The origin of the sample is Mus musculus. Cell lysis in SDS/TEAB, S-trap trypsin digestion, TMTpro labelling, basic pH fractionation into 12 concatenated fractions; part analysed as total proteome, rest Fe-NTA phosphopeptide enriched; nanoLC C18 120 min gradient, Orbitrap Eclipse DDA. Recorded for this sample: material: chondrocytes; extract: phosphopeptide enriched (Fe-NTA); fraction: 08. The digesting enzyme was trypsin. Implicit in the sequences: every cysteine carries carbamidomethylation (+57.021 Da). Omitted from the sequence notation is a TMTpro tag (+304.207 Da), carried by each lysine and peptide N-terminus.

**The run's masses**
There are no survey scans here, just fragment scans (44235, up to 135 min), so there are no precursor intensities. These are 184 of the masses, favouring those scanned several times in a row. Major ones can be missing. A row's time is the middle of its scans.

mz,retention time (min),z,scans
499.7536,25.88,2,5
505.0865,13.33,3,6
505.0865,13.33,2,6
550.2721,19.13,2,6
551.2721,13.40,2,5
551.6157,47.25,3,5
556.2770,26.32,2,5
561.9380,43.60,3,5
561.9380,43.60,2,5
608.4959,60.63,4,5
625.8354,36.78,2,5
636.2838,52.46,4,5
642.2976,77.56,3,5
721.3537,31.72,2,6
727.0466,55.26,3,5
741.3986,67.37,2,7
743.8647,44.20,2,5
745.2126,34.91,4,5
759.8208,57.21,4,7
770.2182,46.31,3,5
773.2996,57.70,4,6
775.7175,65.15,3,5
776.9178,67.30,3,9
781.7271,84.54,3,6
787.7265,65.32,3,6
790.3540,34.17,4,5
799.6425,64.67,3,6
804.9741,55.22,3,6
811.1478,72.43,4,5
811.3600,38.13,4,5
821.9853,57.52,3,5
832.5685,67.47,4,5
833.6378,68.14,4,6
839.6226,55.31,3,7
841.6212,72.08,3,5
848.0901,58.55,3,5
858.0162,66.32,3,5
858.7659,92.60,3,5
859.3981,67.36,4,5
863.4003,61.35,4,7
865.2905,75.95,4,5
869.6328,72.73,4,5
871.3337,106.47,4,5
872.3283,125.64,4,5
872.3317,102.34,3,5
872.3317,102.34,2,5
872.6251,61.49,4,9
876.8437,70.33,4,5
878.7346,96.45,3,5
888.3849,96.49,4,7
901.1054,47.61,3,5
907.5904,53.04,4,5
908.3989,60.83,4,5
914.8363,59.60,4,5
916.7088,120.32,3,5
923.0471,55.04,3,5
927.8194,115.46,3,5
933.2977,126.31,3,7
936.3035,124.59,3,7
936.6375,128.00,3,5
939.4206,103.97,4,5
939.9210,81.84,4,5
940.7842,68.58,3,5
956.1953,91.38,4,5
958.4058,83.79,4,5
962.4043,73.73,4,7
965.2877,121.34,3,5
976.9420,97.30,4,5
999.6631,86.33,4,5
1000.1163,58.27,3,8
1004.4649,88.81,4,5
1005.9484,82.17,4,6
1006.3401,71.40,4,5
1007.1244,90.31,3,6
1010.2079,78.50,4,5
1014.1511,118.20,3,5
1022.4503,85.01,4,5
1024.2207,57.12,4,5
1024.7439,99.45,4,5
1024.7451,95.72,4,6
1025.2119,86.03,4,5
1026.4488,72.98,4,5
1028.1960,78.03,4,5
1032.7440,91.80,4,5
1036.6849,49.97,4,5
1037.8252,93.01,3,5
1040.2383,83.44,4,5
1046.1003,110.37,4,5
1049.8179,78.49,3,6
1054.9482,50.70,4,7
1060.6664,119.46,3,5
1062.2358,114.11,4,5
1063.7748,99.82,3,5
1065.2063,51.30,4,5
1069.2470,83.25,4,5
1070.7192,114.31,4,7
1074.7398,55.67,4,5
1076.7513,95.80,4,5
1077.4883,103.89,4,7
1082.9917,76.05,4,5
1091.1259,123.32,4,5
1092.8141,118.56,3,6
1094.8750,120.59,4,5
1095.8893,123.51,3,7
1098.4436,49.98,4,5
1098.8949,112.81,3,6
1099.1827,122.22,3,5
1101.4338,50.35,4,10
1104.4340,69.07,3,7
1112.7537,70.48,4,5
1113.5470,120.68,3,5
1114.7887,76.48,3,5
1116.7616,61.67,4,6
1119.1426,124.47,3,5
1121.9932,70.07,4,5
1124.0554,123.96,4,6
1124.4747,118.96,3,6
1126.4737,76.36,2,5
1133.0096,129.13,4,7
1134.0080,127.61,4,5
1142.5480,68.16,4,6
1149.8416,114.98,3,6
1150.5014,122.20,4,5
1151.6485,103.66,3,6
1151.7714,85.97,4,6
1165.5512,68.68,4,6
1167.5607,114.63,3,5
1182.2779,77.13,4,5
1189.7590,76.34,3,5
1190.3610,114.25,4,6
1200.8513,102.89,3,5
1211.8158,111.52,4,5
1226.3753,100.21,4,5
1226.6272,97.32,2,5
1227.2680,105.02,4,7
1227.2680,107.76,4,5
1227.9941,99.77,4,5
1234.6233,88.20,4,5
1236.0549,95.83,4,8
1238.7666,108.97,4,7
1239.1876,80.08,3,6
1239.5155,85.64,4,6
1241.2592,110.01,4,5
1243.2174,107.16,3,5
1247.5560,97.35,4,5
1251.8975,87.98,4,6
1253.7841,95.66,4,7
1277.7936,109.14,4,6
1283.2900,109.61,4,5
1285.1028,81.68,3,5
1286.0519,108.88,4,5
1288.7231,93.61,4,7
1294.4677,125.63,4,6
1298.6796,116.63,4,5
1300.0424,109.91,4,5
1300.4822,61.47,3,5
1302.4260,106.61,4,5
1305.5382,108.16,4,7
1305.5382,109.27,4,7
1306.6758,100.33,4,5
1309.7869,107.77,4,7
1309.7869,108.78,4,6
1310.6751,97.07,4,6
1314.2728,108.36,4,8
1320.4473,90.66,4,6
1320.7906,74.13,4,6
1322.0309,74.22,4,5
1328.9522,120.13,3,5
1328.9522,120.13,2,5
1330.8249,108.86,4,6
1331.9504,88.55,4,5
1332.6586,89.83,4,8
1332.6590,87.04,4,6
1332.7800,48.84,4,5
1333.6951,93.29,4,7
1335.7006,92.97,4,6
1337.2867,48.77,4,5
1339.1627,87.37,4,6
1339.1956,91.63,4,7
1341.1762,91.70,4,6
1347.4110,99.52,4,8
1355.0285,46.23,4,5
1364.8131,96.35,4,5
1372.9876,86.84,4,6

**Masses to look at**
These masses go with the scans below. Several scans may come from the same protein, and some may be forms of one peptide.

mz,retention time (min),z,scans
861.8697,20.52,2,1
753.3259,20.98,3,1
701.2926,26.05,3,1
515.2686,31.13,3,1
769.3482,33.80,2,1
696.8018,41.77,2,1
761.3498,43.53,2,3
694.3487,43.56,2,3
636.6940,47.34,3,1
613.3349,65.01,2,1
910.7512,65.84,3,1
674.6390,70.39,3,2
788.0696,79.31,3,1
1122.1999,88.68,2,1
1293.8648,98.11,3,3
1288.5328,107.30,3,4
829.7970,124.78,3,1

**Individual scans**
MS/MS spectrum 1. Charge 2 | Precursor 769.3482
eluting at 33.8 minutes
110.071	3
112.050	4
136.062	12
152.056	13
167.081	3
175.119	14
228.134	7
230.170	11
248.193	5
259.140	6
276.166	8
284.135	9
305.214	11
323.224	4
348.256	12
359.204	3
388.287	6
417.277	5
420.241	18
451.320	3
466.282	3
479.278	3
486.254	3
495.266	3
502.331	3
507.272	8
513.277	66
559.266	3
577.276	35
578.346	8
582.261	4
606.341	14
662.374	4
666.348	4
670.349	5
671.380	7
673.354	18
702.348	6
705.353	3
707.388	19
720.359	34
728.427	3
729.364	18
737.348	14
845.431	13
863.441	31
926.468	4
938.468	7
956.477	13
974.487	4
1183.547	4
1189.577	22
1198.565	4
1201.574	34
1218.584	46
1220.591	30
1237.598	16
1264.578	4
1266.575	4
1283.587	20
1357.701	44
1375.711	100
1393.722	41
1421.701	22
Annotation:
- 175.119: y1
- 259.140: y2-NH3
- 276.166: y2
- 305.214: whole tag
- 359.204: y3-CH4SO
- 420.241: b1
- 479.278: a2
- 507.272: b2
- 513.277: y5-CH4SO
- 559.266: y5-H2O
- 577.276: y5
- 578.346: a3
- 606.341: b3
- 707.388: b4
- 720.359: prec-H3PO4^2+
- 737.348: prec-CH4SO^2+
- 863.441: b6-H3PO4
Potential peptides: {"DSVTSS(ph)PGM(ox)TR": "90%", "DSVTS(ph)SPGM(ox)TR": "10%"}
These differ only in where the modification sits.

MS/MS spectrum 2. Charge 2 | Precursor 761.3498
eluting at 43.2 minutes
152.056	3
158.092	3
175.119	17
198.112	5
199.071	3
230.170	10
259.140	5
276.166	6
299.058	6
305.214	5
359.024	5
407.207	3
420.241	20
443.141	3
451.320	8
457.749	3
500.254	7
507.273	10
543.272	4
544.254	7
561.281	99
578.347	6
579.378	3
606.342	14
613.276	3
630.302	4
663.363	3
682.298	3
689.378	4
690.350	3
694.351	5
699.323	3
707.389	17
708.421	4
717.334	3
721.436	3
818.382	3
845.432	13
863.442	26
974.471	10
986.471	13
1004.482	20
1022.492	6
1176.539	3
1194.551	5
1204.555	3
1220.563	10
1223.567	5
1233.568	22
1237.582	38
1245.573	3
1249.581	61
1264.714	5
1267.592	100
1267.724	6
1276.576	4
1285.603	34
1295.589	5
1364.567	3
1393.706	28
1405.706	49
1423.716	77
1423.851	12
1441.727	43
Against scan 1, this peptide measures about 16.00 Da lighter. Shared peaks include scan 1's b1, b2, b3, b4, y1 and y2. Moved by the same mass: scan 1's y5 to 561.281.
Annotation:
- 158.092: y1-NH3
- 175.119: y1
- 259.140: y2-NH3
- 276.166: y2
- 305.214: whole tag
- 407.207: y3
- 420.241: b1
- 507.273: b2
- 543.272: y5-H2O
- 544.254: y5-NH3
- 561.281: y5
- 578.347: a3
- 606.342: b3
- 630.302: y6-H3PO4
- 689.378: b4-H2O
- 707.389: b4
- 717.334: y7-H3PO4
- 818.382: y8-H3PO4
- 863.442: b6-H3PO4
- 1004.482: y10-H3PO4
Potential peptides: {"DSVTSS(ph)PGMTR": "95%"}

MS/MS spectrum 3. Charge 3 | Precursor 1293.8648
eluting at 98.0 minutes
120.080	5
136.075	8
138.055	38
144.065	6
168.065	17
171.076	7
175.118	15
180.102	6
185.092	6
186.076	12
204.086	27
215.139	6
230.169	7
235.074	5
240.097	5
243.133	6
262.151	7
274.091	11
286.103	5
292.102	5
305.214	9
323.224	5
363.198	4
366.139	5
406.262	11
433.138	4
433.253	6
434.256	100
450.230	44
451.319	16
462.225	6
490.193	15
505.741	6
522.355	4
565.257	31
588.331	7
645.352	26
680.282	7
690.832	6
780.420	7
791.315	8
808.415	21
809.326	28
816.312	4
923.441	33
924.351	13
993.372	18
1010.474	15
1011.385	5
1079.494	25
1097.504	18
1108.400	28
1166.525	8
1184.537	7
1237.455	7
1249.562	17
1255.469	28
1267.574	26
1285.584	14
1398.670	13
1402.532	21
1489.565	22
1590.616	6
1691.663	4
Annotation:
- 120.080: imm(F)
- 136.075: imm(Y)
- 175.118: y1
- 215.139: int TL
- 235.074: int M(ox)S
- 243.133: int EL
- 262.151: y2
- 305.214: whole tag
- 363.198: y3
- 406.262: a1
- 434.256: b1
- 450.230: y4
- 490.193: int PGGYD
- 565.257: y5
- 588.331: b3
- 645.352: b4
- 680.282: y6
- 780.420: a5
- 791.315: y7-H2O
- 808.415: b5
- 809.326: y7
- 923.441: b6
- 924.351: y8
- 993.372: y9-H3PO4
- 1010.474: b7
- 1079.494: b8-H2O
- 1097.504: b8
- 1108.400: y10-H3PO4
- 1166.525: b9-H2O
- 1184.537: b9
- 1255.469: y11-H3PO4
- 1267.574: b10-H2O
- 1285.584: b10
- 1398.670: b11
- 1402.532: y12-H3PO4
- 1489.565: y13-H3PO4
- 1590.616: y14-H3PO4
- 1691.663: y15-H3PO4
Potential peptides: {"EPGGYDSSSTLM(ox)SSELETTSFFDS(ph)DEDDSTSR": "99%"}

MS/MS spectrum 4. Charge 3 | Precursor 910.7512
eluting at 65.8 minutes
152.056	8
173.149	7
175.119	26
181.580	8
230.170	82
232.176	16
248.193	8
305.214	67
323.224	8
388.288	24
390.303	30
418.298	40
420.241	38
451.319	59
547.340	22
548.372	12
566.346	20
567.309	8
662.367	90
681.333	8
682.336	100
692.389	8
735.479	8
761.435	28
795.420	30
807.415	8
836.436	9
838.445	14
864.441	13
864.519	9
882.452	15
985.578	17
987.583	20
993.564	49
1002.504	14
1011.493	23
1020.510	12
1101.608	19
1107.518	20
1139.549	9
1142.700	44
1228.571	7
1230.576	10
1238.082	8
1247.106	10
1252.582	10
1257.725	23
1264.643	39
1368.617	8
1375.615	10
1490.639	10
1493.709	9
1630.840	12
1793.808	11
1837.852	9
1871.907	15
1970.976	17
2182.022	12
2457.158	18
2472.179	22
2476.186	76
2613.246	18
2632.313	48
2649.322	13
Annotation:
- 175.119: y1
- 305.214: whole tag
- 420.241: b1
- 567.309: b2
- 682.336: b3
- 735.479: y3
- 795.420: b4
- 864.441: b5-H2O
- 864.519: y4
- 882.452: b5
- 993.564: y5
- 1011.493: b6
- 1139.549: b7
- 1264.643: y8-H3PO4
- 1368.617: b9
- 1493.709: y10-H3PO4
- 1837.852: y13-H3PO4
Potential peptides: {"DFDISEQNDSS(ph)DEEKQR": "65%", "DFDISEQNDS(ph)SDEEKQR": "35%"}
These differ only in where the modification sits.

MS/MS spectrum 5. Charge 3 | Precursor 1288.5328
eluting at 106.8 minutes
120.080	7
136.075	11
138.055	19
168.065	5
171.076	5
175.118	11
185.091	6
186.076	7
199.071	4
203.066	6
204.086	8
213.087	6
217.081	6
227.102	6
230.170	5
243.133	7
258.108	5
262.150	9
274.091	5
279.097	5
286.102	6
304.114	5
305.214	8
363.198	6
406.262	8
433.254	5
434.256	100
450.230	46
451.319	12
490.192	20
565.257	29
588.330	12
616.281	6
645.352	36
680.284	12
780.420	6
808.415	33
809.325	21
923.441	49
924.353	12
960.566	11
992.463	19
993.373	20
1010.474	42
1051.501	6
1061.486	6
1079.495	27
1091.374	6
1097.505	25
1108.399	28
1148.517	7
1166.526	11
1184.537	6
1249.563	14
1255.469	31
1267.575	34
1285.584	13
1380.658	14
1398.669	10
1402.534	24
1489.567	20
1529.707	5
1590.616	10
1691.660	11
Against scan 3, the neutral mass is about 16.00 Da lighter. The peaks in common include that scan's y1, y2, y3, y4, y5, y6, y7 and y8.
Annotation:
- 120.080: imm(F)
- 136.075: imm(Y)
- 175.118: y1
- 199.071: int SE-H2O
- 203.066: int DS
- 217.081: int SE
- 243.133: int EL
- 262.150: y2
- 279.097: int YD
- 286.102: int SSE-H2O
- 304.114: int SSE
- 305.214: whole tag
- 363.198: y3
- 406.262: a1
- 434.256: b1
- 450.230: y4
- 490.192: int PGGYD
- 565.257: y5
- 588.330: b3
- 645.352: b4
- 680.284: y6
- 780.420: a5
- 808.415: b5
- 809.325: y7
- 923.441: b6
- 924.353: y8
- 992.463: b7-H2O
- 993.373: y9-H3PO4
- 1010.474: b7
- 1079.495: b8-H2O
- 1097.505: b8
- 1108.399: y10-H3PO4
- 1166.526: b9-H2O
- 1184.537: b9
- 1255.469: y11-H3PO4
- 1267.575: b10-H2O
- 1285.584: b10
- 1380.658: b11-H2O
- 1398.669: b11
- 1402.534: y12-H3PO4
- 1489.567: y13-H3PO4
- 1529.707: b12
- 1590.616: y14-H3PO4
- 1691.660: y15-H3PO4
Potential peptides: {"EPGGYDSSSTLMSSELETTSFFDS(ph)DEDDSTSR": "99%"}

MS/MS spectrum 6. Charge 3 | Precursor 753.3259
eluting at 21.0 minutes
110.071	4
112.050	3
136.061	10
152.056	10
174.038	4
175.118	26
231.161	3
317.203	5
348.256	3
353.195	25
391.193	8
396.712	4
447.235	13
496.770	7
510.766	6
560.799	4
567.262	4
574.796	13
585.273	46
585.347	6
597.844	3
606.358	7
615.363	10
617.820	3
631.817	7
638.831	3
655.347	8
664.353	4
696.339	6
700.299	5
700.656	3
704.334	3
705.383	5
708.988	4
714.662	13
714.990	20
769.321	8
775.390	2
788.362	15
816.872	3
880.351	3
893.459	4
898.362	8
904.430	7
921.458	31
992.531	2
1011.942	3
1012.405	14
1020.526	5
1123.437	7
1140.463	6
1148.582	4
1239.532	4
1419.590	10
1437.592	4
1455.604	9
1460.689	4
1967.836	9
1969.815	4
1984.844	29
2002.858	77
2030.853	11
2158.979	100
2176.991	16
Annotation:
- 110.071: imm(H)
- 175.118: y1
- 231.161: b1^2+
- 353.195: b3^2+
- 391.193: y3
- 396.712: b4^2+
- 510.766: b6^2+
- 567.262: y5-H2O
- 574.796: b7^2+
- 585.273: y5
- 631.817: b8^2+
- 696.339: b9^2+
- 700.299: y6
- 705.383: b3
- 769.321: y7-H3PO4
- 775.390: b4-NH3
- 788.362: b11-H3PO4^2+
- 816.872: b12-H3PO4^2+
- 893.459: a5
- 898.362: y8-H3PO4
- 904.430: b5-NH3
- 921.458: b5
- 992.531: a6
- 1012.405: y9-H3PO4
- 1020.526: b6
- 1140.463: y10-H3PO4
- 1148.582: b7
- 1239.532: y11-H3PO4
- 1455.604: y13-H3PO4
- 1460.689: b10-H3PO4
Potential peptides: {"REDSEVQNES(ph)DGHTDR": "99%"}

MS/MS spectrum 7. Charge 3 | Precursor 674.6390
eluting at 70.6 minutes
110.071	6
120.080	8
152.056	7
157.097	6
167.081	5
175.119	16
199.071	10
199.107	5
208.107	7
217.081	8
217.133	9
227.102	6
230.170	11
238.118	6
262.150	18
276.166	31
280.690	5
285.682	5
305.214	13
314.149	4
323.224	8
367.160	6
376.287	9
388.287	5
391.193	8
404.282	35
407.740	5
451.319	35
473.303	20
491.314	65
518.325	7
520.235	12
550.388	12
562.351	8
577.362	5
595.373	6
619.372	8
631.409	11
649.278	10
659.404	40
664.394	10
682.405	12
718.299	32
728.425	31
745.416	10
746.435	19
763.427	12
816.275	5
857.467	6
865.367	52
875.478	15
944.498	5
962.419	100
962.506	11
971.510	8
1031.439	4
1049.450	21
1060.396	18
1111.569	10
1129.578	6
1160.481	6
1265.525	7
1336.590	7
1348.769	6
Annotation:
- 120.080: imm(F)
- 175.119: y1
- 199.071: int SE-H2O
- 217.081: int SE
- 262.150: y2
- 305.214: whole tag
- 376.287: a1
- 391.193: y3
- 404.282: b1
- 473.303: b2-H2O
- 491.314: b2
- 520.235: y4
- 631.409: a4
- 649.278: y5
- 659.404: b4
- 718.299: y6-H3PO4
- 728.425: b5-H2O
- 746.435: b5
- 816.275: y6
- 857.467: b6-H2O
- 865.367: y7-H3PO4
- 875.478: b6
- 944.498: b7-H2O
- 962.419: y8-H3PO4
- 962.506: b7
- 1049.450: y9-H3PO4
- 1060.396: y8
- 1265.525: y11-H3PO4
Potential peptides: {"VSPASESPFS(ph)EEESR": "99%"}

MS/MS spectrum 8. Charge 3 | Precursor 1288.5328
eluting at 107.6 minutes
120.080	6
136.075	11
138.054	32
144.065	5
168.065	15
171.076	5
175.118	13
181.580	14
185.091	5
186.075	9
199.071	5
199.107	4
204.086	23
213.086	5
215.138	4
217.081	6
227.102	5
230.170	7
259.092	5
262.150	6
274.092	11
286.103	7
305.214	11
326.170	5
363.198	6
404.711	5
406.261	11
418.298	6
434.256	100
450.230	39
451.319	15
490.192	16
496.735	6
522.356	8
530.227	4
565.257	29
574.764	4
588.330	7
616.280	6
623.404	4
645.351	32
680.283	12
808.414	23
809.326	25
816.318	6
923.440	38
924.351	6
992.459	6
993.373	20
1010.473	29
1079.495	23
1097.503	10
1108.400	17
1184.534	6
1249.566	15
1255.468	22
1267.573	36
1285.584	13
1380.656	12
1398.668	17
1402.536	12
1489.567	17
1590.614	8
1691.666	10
The same precursor as scan 5. Shared peaks include scan 5's y1, y2, y3, y4, y5, y6, y7 and y8.
Annotation:
- 120.080: imm(F)
- 136.075: imm(Y)
- 175.118: y1
- 199.071: int SE-H2O
- 215.138: int TL
- 217.081: int SE
- 262.150: y2
- 305.214: whole tag
- 363.198: y3
- 406.261: a1
- 434.256: b1
- 450.230: y4
- 490.192: int PGGYD
- 565.257: y5
- 588.330: b3
- 645.351: b4
- 680.283: y6
- 808.414: b5
- 809.326: y7
- 923.440: b6
- 924.351: y8
- 992.459: b7-H2O
- 993.373: y9-H3PO4
- 1010.473: b7
- 1079.495: b8-H2O
- 1097.503: b8
- 1108.400: y10-H3PO4
- 1184.534: b9
- 1255.468: y11-H3PO4
- 1267.573: b10-H2O
- 1285.584: b10
- 1380.656: b11-H2O
- 1398.668: b11
- 1402.536: y12-H3PO4
- 1489.567: y13-H3PO4
- 1590.614: y14-H3PO4
- 1691.666: y15-H3PO4
Potential peptides: {"EPGGYDSSSTLMSSELETTSFFDS(ph)DEDDSTSR": "99%"}

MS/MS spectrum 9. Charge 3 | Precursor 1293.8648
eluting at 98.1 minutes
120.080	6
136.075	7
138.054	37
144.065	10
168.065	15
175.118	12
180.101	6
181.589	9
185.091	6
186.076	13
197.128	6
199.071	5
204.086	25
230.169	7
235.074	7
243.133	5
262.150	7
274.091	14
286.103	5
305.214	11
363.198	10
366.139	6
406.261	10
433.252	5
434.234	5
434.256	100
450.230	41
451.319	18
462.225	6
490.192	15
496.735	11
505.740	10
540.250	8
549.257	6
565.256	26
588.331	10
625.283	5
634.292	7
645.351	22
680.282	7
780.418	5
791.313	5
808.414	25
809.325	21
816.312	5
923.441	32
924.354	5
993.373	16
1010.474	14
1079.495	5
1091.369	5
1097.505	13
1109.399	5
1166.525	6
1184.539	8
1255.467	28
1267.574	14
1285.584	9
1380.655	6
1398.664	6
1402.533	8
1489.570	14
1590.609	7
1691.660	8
Same precursor as scan 3 and at about the same time. Recurring here: that scan's y1, y2, y3, y4, y5, y6, y7 and y8.
Annotation:
- 120.080: imm(F)
- 136.075: imm(Y)
- 175.118: y1
- 235.074: int M(ox)S
- 243.133: int EL
- 262.150: y2
- 305.214: whole tag
- 363.198: y3
- 406.261: a1
- 434.256: b1
- 450.230: y4
- 490.192: int PGGYD
- 565.256: y5
- 588.331: b3
- 645.351: b4
- 680.282: y6
- 780.418: a5
- 791.313: y7-H2O
- 808.414: b5
- 809.325: y7
- 923.441: b6
- 924.354: y8
- 993.373: y9-H3PO4
- 1010.474: b7
- 1079.495: b8-H2O
- 1097.505: b8
- 1166.525: b9-H2O
- 1184.539: b9
- 1255.467: y11-H3PO4
- 1267.574: b10-H2O
- 1285.584: b10
- 1380.655: b11-H2O
- 1398.664: b11
- 1402.533: y12-H3PO4
- 1489.570: y13-H3PO4
- 1590.609: y14-H3PO4
- 1691.660: y15-H3PO4
Potential peptides: {"EPGGYDSSSTLM(ox)SSELETTSFFDS(ph)DEDDSTSR": "99%"}

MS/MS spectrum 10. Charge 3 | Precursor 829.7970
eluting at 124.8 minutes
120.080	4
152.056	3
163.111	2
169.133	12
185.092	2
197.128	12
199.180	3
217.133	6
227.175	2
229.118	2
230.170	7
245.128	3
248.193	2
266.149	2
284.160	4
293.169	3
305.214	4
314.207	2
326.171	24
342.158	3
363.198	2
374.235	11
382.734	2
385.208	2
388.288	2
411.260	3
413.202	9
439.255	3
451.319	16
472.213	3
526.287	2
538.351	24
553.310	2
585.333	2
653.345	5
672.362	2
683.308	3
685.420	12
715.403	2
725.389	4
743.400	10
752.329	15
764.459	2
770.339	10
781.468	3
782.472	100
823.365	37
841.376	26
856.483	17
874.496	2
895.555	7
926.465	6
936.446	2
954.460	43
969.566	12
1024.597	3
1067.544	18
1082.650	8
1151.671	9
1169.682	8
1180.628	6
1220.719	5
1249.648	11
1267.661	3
Annotation:
- 120.080: imm(F)
- 169.133: int PV-CO
- 185.092: int SP
- 197.128: int PV
- 199.180: int IL-CO
- 217.133: int PF-CO
- 227.175: int IL
- 229.118: int VE
- 245.128: int PF
- 266.149: int SPV-H2O
- 284.160: int SPV
- 305.214: whole tag
- 314.207: int LLS
- 326.171: int PVE
- 382.734: y4-H2O^2+
- 411.260: int LLSP
- 413.202: int SPVE
- 439.255: int PVEI
- 451.319: y1
- 472.213: b1
- 538.351: y2
- 585.333: b3-H3PO4
- 672.362: b4-H3PO4
- 683.308: b3
- 685.420: y3
- 743.400: b5-H3PO4
- 752.329: b4-H2O
- 764.459: y4-H2O
- 770.339: b4
- 782.472: y4
- 823.365: b5-H2O
- 841.376: b5
- 856.483: b6-H3PO4
- 895.555: y5
- 926.465: a6
- 936.446: b6-H2O
- 954.460: b6
- 969.566: b7-H3PO4
- 1024.597: y6
- 1067.544: b7
- 1082.650: b8-H3PO4
- 1169.682: b9-H3PO4
- 1180.628: b8
- 1220.719: y8
- 1249.648: b9-H2O
- 1267.661: b9
Potential peptides: {"S(ph)PNSAILLSPVEIPFSK": "99%"}

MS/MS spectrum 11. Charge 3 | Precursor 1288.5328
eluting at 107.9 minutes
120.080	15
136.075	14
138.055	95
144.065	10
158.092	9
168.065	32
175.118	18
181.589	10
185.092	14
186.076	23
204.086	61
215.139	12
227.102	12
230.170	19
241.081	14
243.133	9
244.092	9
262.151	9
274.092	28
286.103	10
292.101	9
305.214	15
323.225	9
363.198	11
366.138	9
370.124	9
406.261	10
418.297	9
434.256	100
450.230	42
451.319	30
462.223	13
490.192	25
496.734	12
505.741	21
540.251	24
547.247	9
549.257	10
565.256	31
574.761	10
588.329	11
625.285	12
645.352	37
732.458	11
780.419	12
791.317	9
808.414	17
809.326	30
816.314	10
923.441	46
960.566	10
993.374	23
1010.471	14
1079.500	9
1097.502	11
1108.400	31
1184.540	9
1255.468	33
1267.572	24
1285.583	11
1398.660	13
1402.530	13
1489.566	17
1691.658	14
The same precursor as scan 5. Recurring here: scan 5's b10, b11, y1, y2, y3, y4, y5 and y7.
Annotation:
- 120.080: imm(F)
- 136.075: imm(Y)
- 158.092: y1-NH3
- 175.118: y1
- 215.139: int TL
- 243.133: int EL
- 262.151: y2
- 305.214: whole tag
- 363.198: y3
- 406.261: a1
- 434.256: b1
- 450.230: y4
- 490.192: int PGGYD
- 547.247: y5-H2O
- 565.256: y5
- 588.329: b3
- 645.352: b4
- 780.419: a5
- 791.317: y7-H2O
- 808.414: b5
- 809.326: y7
- 923.441: b6
- 993.374: y9-H3PO4
- 1010.471: b7
- 1079.500: b8-H2O
- 1097.502: b8
- 1108.400: y10-H3PO4
- 1184.540: b9
- 1255.468: y11-H3PO4
- 1267.572: b10-H2O
- 1285.583: b10
- 1398.660: b11
- 1402.530: y12-H3PO4
- 1489.566: y13-H3PO4
- 1691.658: y15-H3PO4
Potential peptides: {"EPGGYDSSSTLMSSELETTSFFDS(ph)DEDDSTSR": "99%"}

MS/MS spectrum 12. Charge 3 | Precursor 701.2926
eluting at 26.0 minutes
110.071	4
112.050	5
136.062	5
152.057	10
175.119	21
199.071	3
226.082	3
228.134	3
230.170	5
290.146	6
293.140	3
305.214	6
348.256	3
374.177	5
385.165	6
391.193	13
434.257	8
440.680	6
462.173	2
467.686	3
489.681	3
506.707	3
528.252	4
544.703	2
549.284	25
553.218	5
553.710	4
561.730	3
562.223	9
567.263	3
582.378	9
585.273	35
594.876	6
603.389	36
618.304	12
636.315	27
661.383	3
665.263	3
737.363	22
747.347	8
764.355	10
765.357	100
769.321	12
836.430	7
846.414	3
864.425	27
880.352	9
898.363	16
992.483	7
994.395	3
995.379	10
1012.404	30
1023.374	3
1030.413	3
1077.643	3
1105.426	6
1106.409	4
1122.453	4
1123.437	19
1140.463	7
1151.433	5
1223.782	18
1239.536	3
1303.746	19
Compared with scan 6, this peptide measures about 156.10 Da lighter. The peaks in common include scan 6's y1, y3 and y5. Moved by the same mass: that scan's b3 to 549.284 (b2 here), b5 to 765.357 (b4 here), b6 to 864.425 (b5 here), b7 to 992.483 (b6 here).
Annotation:
- 110.071: imm(H)
- 175.119: y1
- 228.134: int VQ
- 290.146: y2
- 293.140: y5^2+
- 305.214: whole tag
- 385.165: y7-H3PO4^2+
- 391.193: y3
- 434.257: b1
- 506.707: y9-H3PO4^2+
- 528.252: y4
- 549.284: b2
- 567.263: y5-H2O
- 585.273: y5
- 618.304: b3-H2O
- 636.315: b3
- 737.363: a4
- 747.347: b4-H2O
- 765.357: b4
- 769.321: y7-H3PO4
- 836.430: a5
- 846.414: b5-H2O
- 864.425: b5
- 898.363: y8-H3PO4
- 992.483: b6
- 1012.404: y9-H3PO4
- 1140.463: y10-H3PO4
- 1239.536: y11-H3PO4
Potential peptides: {"EDSEVQNES(ph)DGHTDR": "99%"}

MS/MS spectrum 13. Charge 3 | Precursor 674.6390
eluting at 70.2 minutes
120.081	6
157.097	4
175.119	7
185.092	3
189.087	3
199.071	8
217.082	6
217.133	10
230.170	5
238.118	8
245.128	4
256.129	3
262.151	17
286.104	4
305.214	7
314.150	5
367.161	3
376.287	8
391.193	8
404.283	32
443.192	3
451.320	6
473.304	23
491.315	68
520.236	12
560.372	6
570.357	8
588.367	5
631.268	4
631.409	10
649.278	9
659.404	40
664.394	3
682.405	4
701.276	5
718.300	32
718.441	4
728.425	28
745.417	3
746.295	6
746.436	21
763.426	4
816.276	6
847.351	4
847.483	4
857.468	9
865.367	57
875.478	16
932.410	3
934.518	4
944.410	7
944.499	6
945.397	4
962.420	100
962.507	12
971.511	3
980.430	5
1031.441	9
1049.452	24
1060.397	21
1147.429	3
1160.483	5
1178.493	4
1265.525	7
The same precursor as scan 7 and at about the same time. The peaks in common include scan 7's b7, y1, y2, y3, y4, y5, y6 and y8.
Annotation:
- 120.081: imm(F)
- 157.097: int SP-CO
- 175.119: y1
- 185.092: int SP
- 189.087: int SE-CO
- 199.071: int SE-H2O
- 217.082: int SE
- 217.133: int PF-CO
- 238.118: int SPA-H2O
- 245.128: int PF
- 256.129: int SPA
- 262.151: y2
- 305.214: whole tag
- 376.287: a1
- 391.193: y3
- 404.283: b1
- 473.304: b2-H2O
- 491.315: b2
- 520.236: y4
- 560.372: a3
- 570.357: b3-H2O
- 588.367: b3
- 631.268: y5-H2O
- 631.409: a4
- 649.278: y5
- 659.404: b4
- 718.300: y6-H3PO4
- 718.441: a5
- 728.425: b5-H2O
- 746.436: b5
- 816.276: y6
- 847.483: a6
- 857.468: b6-H2O
- 865.367: y7-H3PO4
- 875.478: b6
- 934.518: a7
- 944.499: b7-H2O
- 962.420: y8-H3PO4
- 962.507: b7
- 1049.452: y9-H3PO4
- 1060.397: y8
- 1147.429: y9
- 1178.493: y10-H3PO4
- 1265.525: y11-H3PO4
Potential peptides: {"VSPASESPFS(ph)EEESR": "99%"}

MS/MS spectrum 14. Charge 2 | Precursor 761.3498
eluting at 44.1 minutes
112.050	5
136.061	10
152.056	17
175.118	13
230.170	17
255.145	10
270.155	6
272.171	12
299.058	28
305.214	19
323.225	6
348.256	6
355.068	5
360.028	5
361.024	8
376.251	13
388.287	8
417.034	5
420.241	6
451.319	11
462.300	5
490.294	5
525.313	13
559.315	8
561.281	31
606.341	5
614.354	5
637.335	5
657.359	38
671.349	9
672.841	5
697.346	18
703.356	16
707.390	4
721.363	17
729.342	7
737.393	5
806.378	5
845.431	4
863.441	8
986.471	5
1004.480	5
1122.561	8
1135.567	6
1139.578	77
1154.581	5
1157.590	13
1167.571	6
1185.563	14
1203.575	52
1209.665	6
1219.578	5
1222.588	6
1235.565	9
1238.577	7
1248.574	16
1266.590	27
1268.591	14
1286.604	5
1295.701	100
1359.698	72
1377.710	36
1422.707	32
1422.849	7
The same precursor as scan 2. Shared peaks include that scan's b1, b3, b4, y1 and y5.
Annotation:
- 175.118: y1
- 305.214: whole tag
- 420.241: b1
- 561.281: y5
- 606.341: b3
- 707.390: b4
- 863.441: b6-H3PO4
- 1004.480: y10-H3PO4
Potential peptides: {"DSVTSS(ph)PGMTR": "70%", "DSVTS(ph)SPGMTR": "20%"}
These differ only in where the modification sits.

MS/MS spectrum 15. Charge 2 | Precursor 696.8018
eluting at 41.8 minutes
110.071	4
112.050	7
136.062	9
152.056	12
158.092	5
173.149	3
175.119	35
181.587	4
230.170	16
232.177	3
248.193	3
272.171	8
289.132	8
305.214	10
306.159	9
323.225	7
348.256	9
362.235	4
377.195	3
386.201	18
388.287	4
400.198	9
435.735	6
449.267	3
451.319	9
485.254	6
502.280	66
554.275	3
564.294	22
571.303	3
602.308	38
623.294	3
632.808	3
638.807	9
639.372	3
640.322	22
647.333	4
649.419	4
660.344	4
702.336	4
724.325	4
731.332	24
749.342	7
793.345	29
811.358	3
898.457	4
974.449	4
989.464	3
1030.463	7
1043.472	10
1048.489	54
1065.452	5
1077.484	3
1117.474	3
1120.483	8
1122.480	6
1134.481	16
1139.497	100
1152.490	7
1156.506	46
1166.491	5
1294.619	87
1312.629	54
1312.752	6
Annotation:
- 158.092: y1-NH3
- 175.119: y1
- 289.132: y2-NH3
- 305.214: whole tag
- 306.159: y2
- 362.235: b1
- 449.267: b2
- 485.254: y4-NH3
- 502.280: y4
- 564.294: b3
- 571.303: y5-H3PO4
- 724.325: b4
- 731.332: y6-H3PO4
- 793.345: b5-H3PO4
- 989.464: b7-H3PO4
Potential peptides: {"GSDCS(ph)PVMR": "99%"}

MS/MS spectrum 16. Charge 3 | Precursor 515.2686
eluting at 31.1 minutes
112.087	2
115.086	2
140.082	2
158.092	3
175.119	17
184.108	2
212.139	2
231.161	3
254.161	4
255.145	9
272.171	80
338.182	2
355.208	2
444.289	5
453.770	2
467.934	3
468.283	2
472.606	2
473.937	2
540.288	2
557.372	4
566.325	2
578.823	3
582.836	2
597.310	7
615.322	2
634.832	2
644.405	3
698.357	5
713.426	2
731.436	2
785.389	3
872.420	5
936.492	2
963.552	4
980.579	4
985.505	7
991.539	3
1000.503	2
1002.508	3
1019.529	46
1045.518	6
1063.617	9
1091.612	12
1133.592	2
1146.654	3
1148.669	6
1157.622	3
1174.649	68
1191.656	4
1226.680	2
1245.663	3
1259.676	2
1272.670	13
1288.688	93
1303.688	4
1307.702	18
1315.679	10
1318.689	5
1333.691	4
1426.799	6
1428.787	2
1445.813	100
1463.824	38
Annotation:
- 112.087: imm(R-NH3)
- 158.092: y1-NH3
- 175.119: y1
- 231.161: b1^2+
- 254.161: y2-H2O
- 255.145: y2-NH3
- 272.171: y2
- 355.208: y3-H3PO4
- 453.770: b6^2+
- 540.288: y5-H3PO4
- 557.372: b2-NH3
- 597.310: y6-H3PO4
- 644.405: b3-NH3
- 698.357: y7-H3PO4
- 731.436: b4-NH3
- 785.389: y8-H3PO4
- 872.420: y9-H3PO4
- 963.552: b7
- 985.505: y10-H3PO4
- 1063.617: a8
- 1091.612: b8
- 1174.649: b9-H3PO4
Potential peptides: {"RLSSTGGQT(ph)PR": "99%"}

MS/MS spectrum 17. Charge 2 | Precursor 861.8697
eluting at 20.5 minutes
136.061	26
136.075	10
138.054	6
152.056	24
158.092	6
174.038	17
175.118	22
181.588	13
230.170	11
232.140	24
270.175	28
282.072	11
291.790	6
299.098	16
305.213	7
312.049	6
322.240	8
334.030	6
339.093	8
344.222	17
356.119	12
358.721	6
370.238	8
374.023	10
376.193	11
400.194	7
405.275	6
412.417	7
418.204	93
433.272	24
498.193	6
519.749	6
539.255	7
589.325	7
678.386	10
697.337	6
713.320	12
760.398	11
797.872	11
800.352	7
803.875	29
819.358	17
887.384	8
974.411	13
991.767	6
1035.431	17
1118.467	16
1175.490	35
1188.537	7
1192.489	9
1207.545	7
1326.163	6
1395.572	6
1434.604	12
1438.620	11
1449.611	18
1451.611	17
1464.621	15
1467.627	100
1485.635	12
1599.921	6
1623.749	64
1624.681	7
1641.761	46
Annotation:
- 136.075: imm(Y)
- 158.092: y1-NH3
- 175.118: y1
- 232.140: y2
- 305.213: whole tag
- 376.193: y4
- 539.255: y5
- 713.320: y7
- 800.352: y8
- 887.384: y9
- 974.411: y10
- 1118.467: y12
- 1175.490: y13
Potential peptides: {"Y(ph)GGSSSSSSYGSGR": "85%", "YGGS(ph)SSSSSYGSGR": "15%"}
These differ only in where the modification sits.

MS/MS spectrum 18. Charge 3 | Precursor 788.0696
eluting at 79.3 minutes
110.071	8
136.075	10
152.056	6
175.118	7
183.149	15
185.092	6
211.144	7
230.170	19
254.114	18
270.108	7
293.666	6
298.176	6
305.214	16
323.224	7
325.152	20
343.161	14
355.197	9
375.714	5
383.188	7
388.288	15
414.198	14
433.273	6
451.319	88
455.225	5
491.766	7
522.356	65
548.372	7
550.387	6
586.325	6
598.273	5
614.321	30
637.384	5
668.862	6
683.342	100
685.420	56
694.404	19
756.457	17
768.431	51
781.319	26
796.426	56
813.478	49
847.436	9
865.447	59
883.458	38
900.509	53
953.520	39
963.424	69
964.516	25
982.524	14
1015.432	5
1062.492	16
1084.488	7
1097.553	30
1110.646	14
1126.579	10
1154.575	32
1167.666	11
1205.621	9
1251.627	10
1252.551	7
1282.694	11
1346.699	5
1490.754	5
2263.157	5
Annotation:
- 110.071: imm(H)
- 136.075: imm(Y)
- 183.149: int PL-CO
- 211.144: int PL
- 270.108: int N(deam)GP
- 298.176: int PLS
- 305.214: whole tag
- 355.197: int GPLS
- 451.319: y1
- 491.766: b7-H3PO4^2+
- 522.356: y2
- 586.325: a3
- 598.273: b8^2+
- 614.321: b3
- 683.342: b4-H2O
- 685.420: y3
- 756.457: y4
- 796.426: b5-H2O
- 813.478: y5
- 883.458: b6-H3PO4
- 900.509: y6
- 963.424: b6-H2O
- 982.524: b7-H3PO4
- 1062.492: b7-H2O
- 1097.553: b8-H3PO4
- 1110.646: y8
- 1154.575: b9-H3PO4
- 1167.666: y9
- 1251.627: b10-H3PO4
- 1252.551: b9
- 1282.694: y10
Potential peptides: {"GDHSIS(ph)VN(deam)GPLSGAYAK": "90%"}

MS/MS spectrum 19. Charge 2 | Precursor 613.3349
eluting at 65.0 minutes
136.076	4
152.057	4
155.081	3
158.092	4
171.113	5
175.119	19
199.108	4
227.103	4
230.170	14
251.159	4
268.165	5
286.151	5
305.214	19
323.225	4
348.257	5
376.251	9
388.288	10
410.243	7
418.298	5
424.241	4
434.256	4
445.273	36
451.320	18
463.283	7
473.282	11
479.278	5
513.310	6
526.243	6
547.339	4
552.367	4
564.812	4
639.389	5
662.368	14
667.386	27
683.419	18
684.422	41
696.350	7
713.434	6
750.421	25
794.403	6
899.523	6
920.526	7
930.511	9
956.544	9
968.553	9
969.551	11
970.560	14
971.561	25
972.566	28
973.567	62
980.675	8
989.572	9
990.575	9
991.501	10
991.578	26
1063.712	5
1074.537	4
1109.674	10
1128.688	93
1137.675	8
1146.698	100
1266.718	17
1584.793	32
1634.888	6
Annotation:
- 158.092: y1-NH3
- 175.119: y1
- 286.151: y2-NH3
- 305.214: whole tag
- 348.257: a1
- 376.251: b1
- 445.273: b2-H3PO4
- 473.282: y4
- 683.419: y6
Potential peptides: {"AS(ph)PLGLQR": "90%"}

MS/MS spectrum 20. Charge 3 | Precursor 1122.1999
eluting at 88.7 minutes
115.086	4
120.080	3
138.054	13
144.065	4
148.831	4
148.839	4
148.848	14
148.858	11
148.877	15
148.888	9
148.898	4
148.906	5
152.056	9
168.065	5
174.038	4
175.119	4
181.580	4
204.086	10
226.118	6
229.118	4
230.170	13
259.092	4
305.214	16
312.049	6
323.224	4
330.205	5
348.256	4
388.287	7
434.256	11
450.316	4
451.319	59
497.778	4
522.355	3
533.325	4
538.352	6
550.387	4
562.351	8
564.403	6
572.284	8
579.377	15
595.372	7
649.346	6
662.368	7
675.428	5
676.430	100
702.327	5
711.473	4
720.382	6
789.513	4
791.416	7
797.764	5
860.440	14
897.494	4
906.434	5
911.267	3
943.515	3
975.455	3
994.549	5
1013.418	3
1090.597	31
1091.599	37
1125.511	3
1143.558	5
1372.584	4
Annotation:
- 305.214: whole tag
- 434.256: b1
- 451.319: y1
- 497.778: y7^2+
- 538.352: y2
- 649.346: b4
- 720.382: b5
- 791.416: b6
- 860.440: b7-H3PO4
- 897.494: y6
- 994.549: y7
- 1091.599: y8
- 1143.558: b10-H3PO4
- 1372.584: b11
Potential peptides: {"EGSAAAS(ph)PADMELDSDVEIPPGSQSSK selected as M+1": "90%"}

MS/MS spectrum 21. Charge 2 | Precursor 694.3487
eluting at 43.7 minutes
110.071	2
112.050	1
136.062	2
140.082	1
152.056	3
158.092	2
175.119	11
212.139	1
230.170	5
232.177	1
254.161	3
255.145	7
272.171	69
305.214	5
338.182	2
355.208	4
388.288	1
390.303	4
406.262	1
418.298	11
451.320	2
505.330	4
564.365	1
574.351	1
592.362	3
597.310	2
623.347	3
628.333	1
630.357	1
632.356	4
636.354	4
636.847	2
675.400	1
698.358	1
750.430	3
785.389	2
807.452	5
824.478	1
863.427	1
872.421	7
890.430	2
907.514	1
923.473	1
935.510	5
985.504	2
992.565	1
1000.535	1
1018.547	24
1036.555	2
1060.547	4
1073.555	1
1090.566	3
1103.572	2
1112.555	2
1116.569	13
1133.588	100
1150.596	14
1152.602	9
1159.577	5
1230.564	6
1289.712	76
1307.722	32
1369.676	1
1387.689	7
Compared with scan 16, this peptide measures about 156.10 Da lighter. Recurring here: that scan's y1 and y2. Moved by the same mass: scan 16's b7 to 807.452 (b6 here), b8 to 935.510 (b7 here).
Annotation:
- 158.092: y1-NH3
- 175.119: y1
- 254.161: y2-H2O
- 255.145: y2-NH3
- 272.171: y2
- 305.214: whole tag
- 355.208: y3-H3PO4
- 390.303: a1
- 418.298: b1
- 505.330: b2
- 564.365: a3
- 574.351: b3-H2O
- 592.362: b3
- 597.310: y6-H3PO4
- 675.400: b4-H2O
- 698.358: y7-H3PO4
- 750.430: b5
- 785.389: y8-H3PO4
- 807.452: b6
- 872.421: y9-H3PO4
- 907.514: a7
- 935.510: b7
- 1018.547: b8-H3PO4
- 1387.689: prec
Potential peptides: {"LSSTGGQT(ph)PR": "99%"}

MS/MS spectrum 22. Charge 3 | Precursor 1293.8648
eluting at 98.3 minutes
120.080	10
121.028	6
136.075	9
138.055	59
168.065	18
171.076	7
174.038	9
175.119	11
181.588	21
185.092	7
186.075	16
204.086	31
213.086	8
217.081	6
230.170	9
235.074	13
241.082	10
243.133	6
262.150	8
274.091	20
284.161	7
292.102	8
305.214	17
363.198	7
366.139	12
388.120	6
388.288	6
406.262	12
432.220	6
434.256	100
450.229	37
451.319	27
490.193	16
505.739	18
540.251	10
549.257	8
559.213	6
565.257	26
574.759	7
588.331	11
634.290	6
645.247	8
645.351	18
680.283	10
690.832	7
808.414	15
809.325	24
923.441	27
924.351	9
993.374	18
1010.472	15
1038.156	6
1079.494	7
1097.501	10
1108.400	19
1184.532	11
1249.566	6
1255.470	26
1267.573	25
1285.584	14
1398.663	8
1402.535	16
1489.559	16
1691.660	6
The same precursor as scan 3 and at about the same time. Recurring here: that scan's y1, y2, y3, y4, y5, y6, y7 and y8.
Annotation:
- 120.080: imm(F)
- 136.075: imm(Y)
- 175.119: y1
- 217.081: int SE
- 235.074: int M(ox)S
- 243.133: int EL
- 262.150: y2
- 305.214: whole tag
- 363.198: y3
- 406.262: a1
- 432.220: y4-H2O
- 434.256: b1
- 450.229: y4
- 490.193: int PGGYD
- 565.257: y5
- 588.331: b3
- 645.351: b4
- 680.283: y6
- 808.414: b5
- 809.325: y7
- 923.441: b6
- 924.351: y8
- 993.374: y9-H3PO4
- 1010.472: b7
- 1079.494: b8-H2O
- 1097.501: b8
- 1108.400: y10-H3PO4
- 1184.532: b9
- 1255.470: y11-H3PO4
- 1267.573: b10-H2O
- 1285.584: b10
- 1398.663: b11
- 1402.535: y12-H3PO4
- 1489.559: y13-H3PO4
- 1691.660: y15-H3PO4
Potential peptides: {"EPGGYDSSSTLM(ox)SSELETTSFFDS(ph)DEDDSTSR": "99%"}

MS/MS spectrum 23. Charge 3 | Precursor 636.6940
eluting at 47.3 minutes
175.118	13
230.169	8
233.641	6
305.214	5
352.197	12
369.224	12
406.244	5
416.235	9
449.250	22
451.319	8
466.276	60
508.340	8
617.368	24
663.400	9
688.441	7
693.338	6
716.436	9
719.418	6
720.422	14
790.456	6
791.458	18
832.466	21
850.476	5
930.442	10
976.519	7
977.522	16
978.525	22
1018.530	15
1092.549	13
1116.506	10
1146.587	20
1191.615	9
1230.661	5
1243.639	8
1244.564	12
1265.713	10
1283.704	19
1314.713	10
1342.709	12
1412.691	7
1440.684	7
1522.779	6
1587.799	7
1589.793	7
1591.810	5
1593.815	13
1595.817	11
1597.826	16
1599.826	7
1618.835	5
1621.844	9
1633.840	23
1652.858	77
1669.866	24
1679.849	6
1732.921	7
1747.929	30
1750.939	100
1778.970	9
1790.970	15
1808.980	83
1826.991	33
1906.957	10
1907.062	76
Annotation:
- 175.118: y1
- 305.214: whole tag
- 1283.704: y8-NH3
Potential peptides: {"SESPKEPEQLR": "60%"}

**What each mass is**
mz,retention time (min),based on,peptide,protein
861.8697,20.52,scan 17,Y(ph)GGSSSSSSYGSGR (site uncertain),Hnrnpa1
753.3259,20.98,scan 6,REDSEVQNES(ph)DGHTDR,Iws1
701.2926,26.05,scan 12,EDSEVQNES(ph)DGHTDR,Iws1
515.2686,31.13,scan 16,RLSSTGGQT(ph)PR,Iws1
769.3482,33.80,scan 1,DSVTSS(ph)PGM(ox)TR (site uncertain),Dnajc1
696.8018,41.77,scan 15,GSDCS(ph)PVMR,Sybu
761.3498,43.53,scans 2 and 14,DSVTSS(ph)PGMTR,Dnajc1
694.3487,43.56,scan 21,LSSTGGQT(ph)PR,Iws1
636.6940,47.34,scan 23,SESPKEPEQLR (uncertain),"Hnrnpa1, if the peptide is right"
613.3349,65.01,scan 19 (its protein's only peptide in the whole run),AS(ph)PLGLQR,Prr14l (rests on one peptide)
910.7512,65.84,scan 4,DFDISEQNDSS(ph)DEEKQR (site uncertain),Dnajc1
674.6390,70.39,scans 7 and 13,VSPASESPFS(ph)EEESR,Sybu
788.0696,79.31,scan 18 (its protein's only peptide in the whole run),GDHSIS(ph)VN(deam)GPLSGAYAK,Itpr2 (rests on one peptide)
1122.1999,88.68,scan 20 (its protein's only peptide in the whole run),EGSAAAS(ph)PADMELDSDVEIPPGSQSSK selected as M+1,Zcchc8 (rests on one peptide)
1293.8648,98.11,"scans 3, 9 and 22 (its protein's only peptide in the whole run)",EPGGYDSSSTLM(ox)SSELETTSFFDS(ph)DEDDSTSR,Dvl3 (rests on one peptide)
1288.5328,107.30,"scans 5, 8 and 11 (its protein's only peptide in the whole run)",EPGGYDSSSTLMSSELETTSFFDS(ph)DEDDSTSR,Dvl3 (rests on one peptide)
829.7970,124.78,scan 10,S(ph)PNSAILLSPVEIPFSK,Sybu

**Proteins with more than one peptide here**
- Scans 1, 2, 4 and 14: 2 peptides of DnaJ homolog subfamily C member 1 (Dnajc1, Q61712). These scans cover residues 374-384 and 468-484 of its 552 residues.
- Scans 6, 12, 16 and 21: 4 peptides of Protein IWS1 homolog (Iws1, Q8C1D8). These scans cover residues 286-301 and 664-674 of its 766 residues.
- Scans 7, 10, 13 and 15: 3 peptides of Syntabulin (Sybu, Q8BHS8). These scans cover residues 45-59, 241-249 and 549-565 of its 665 residues.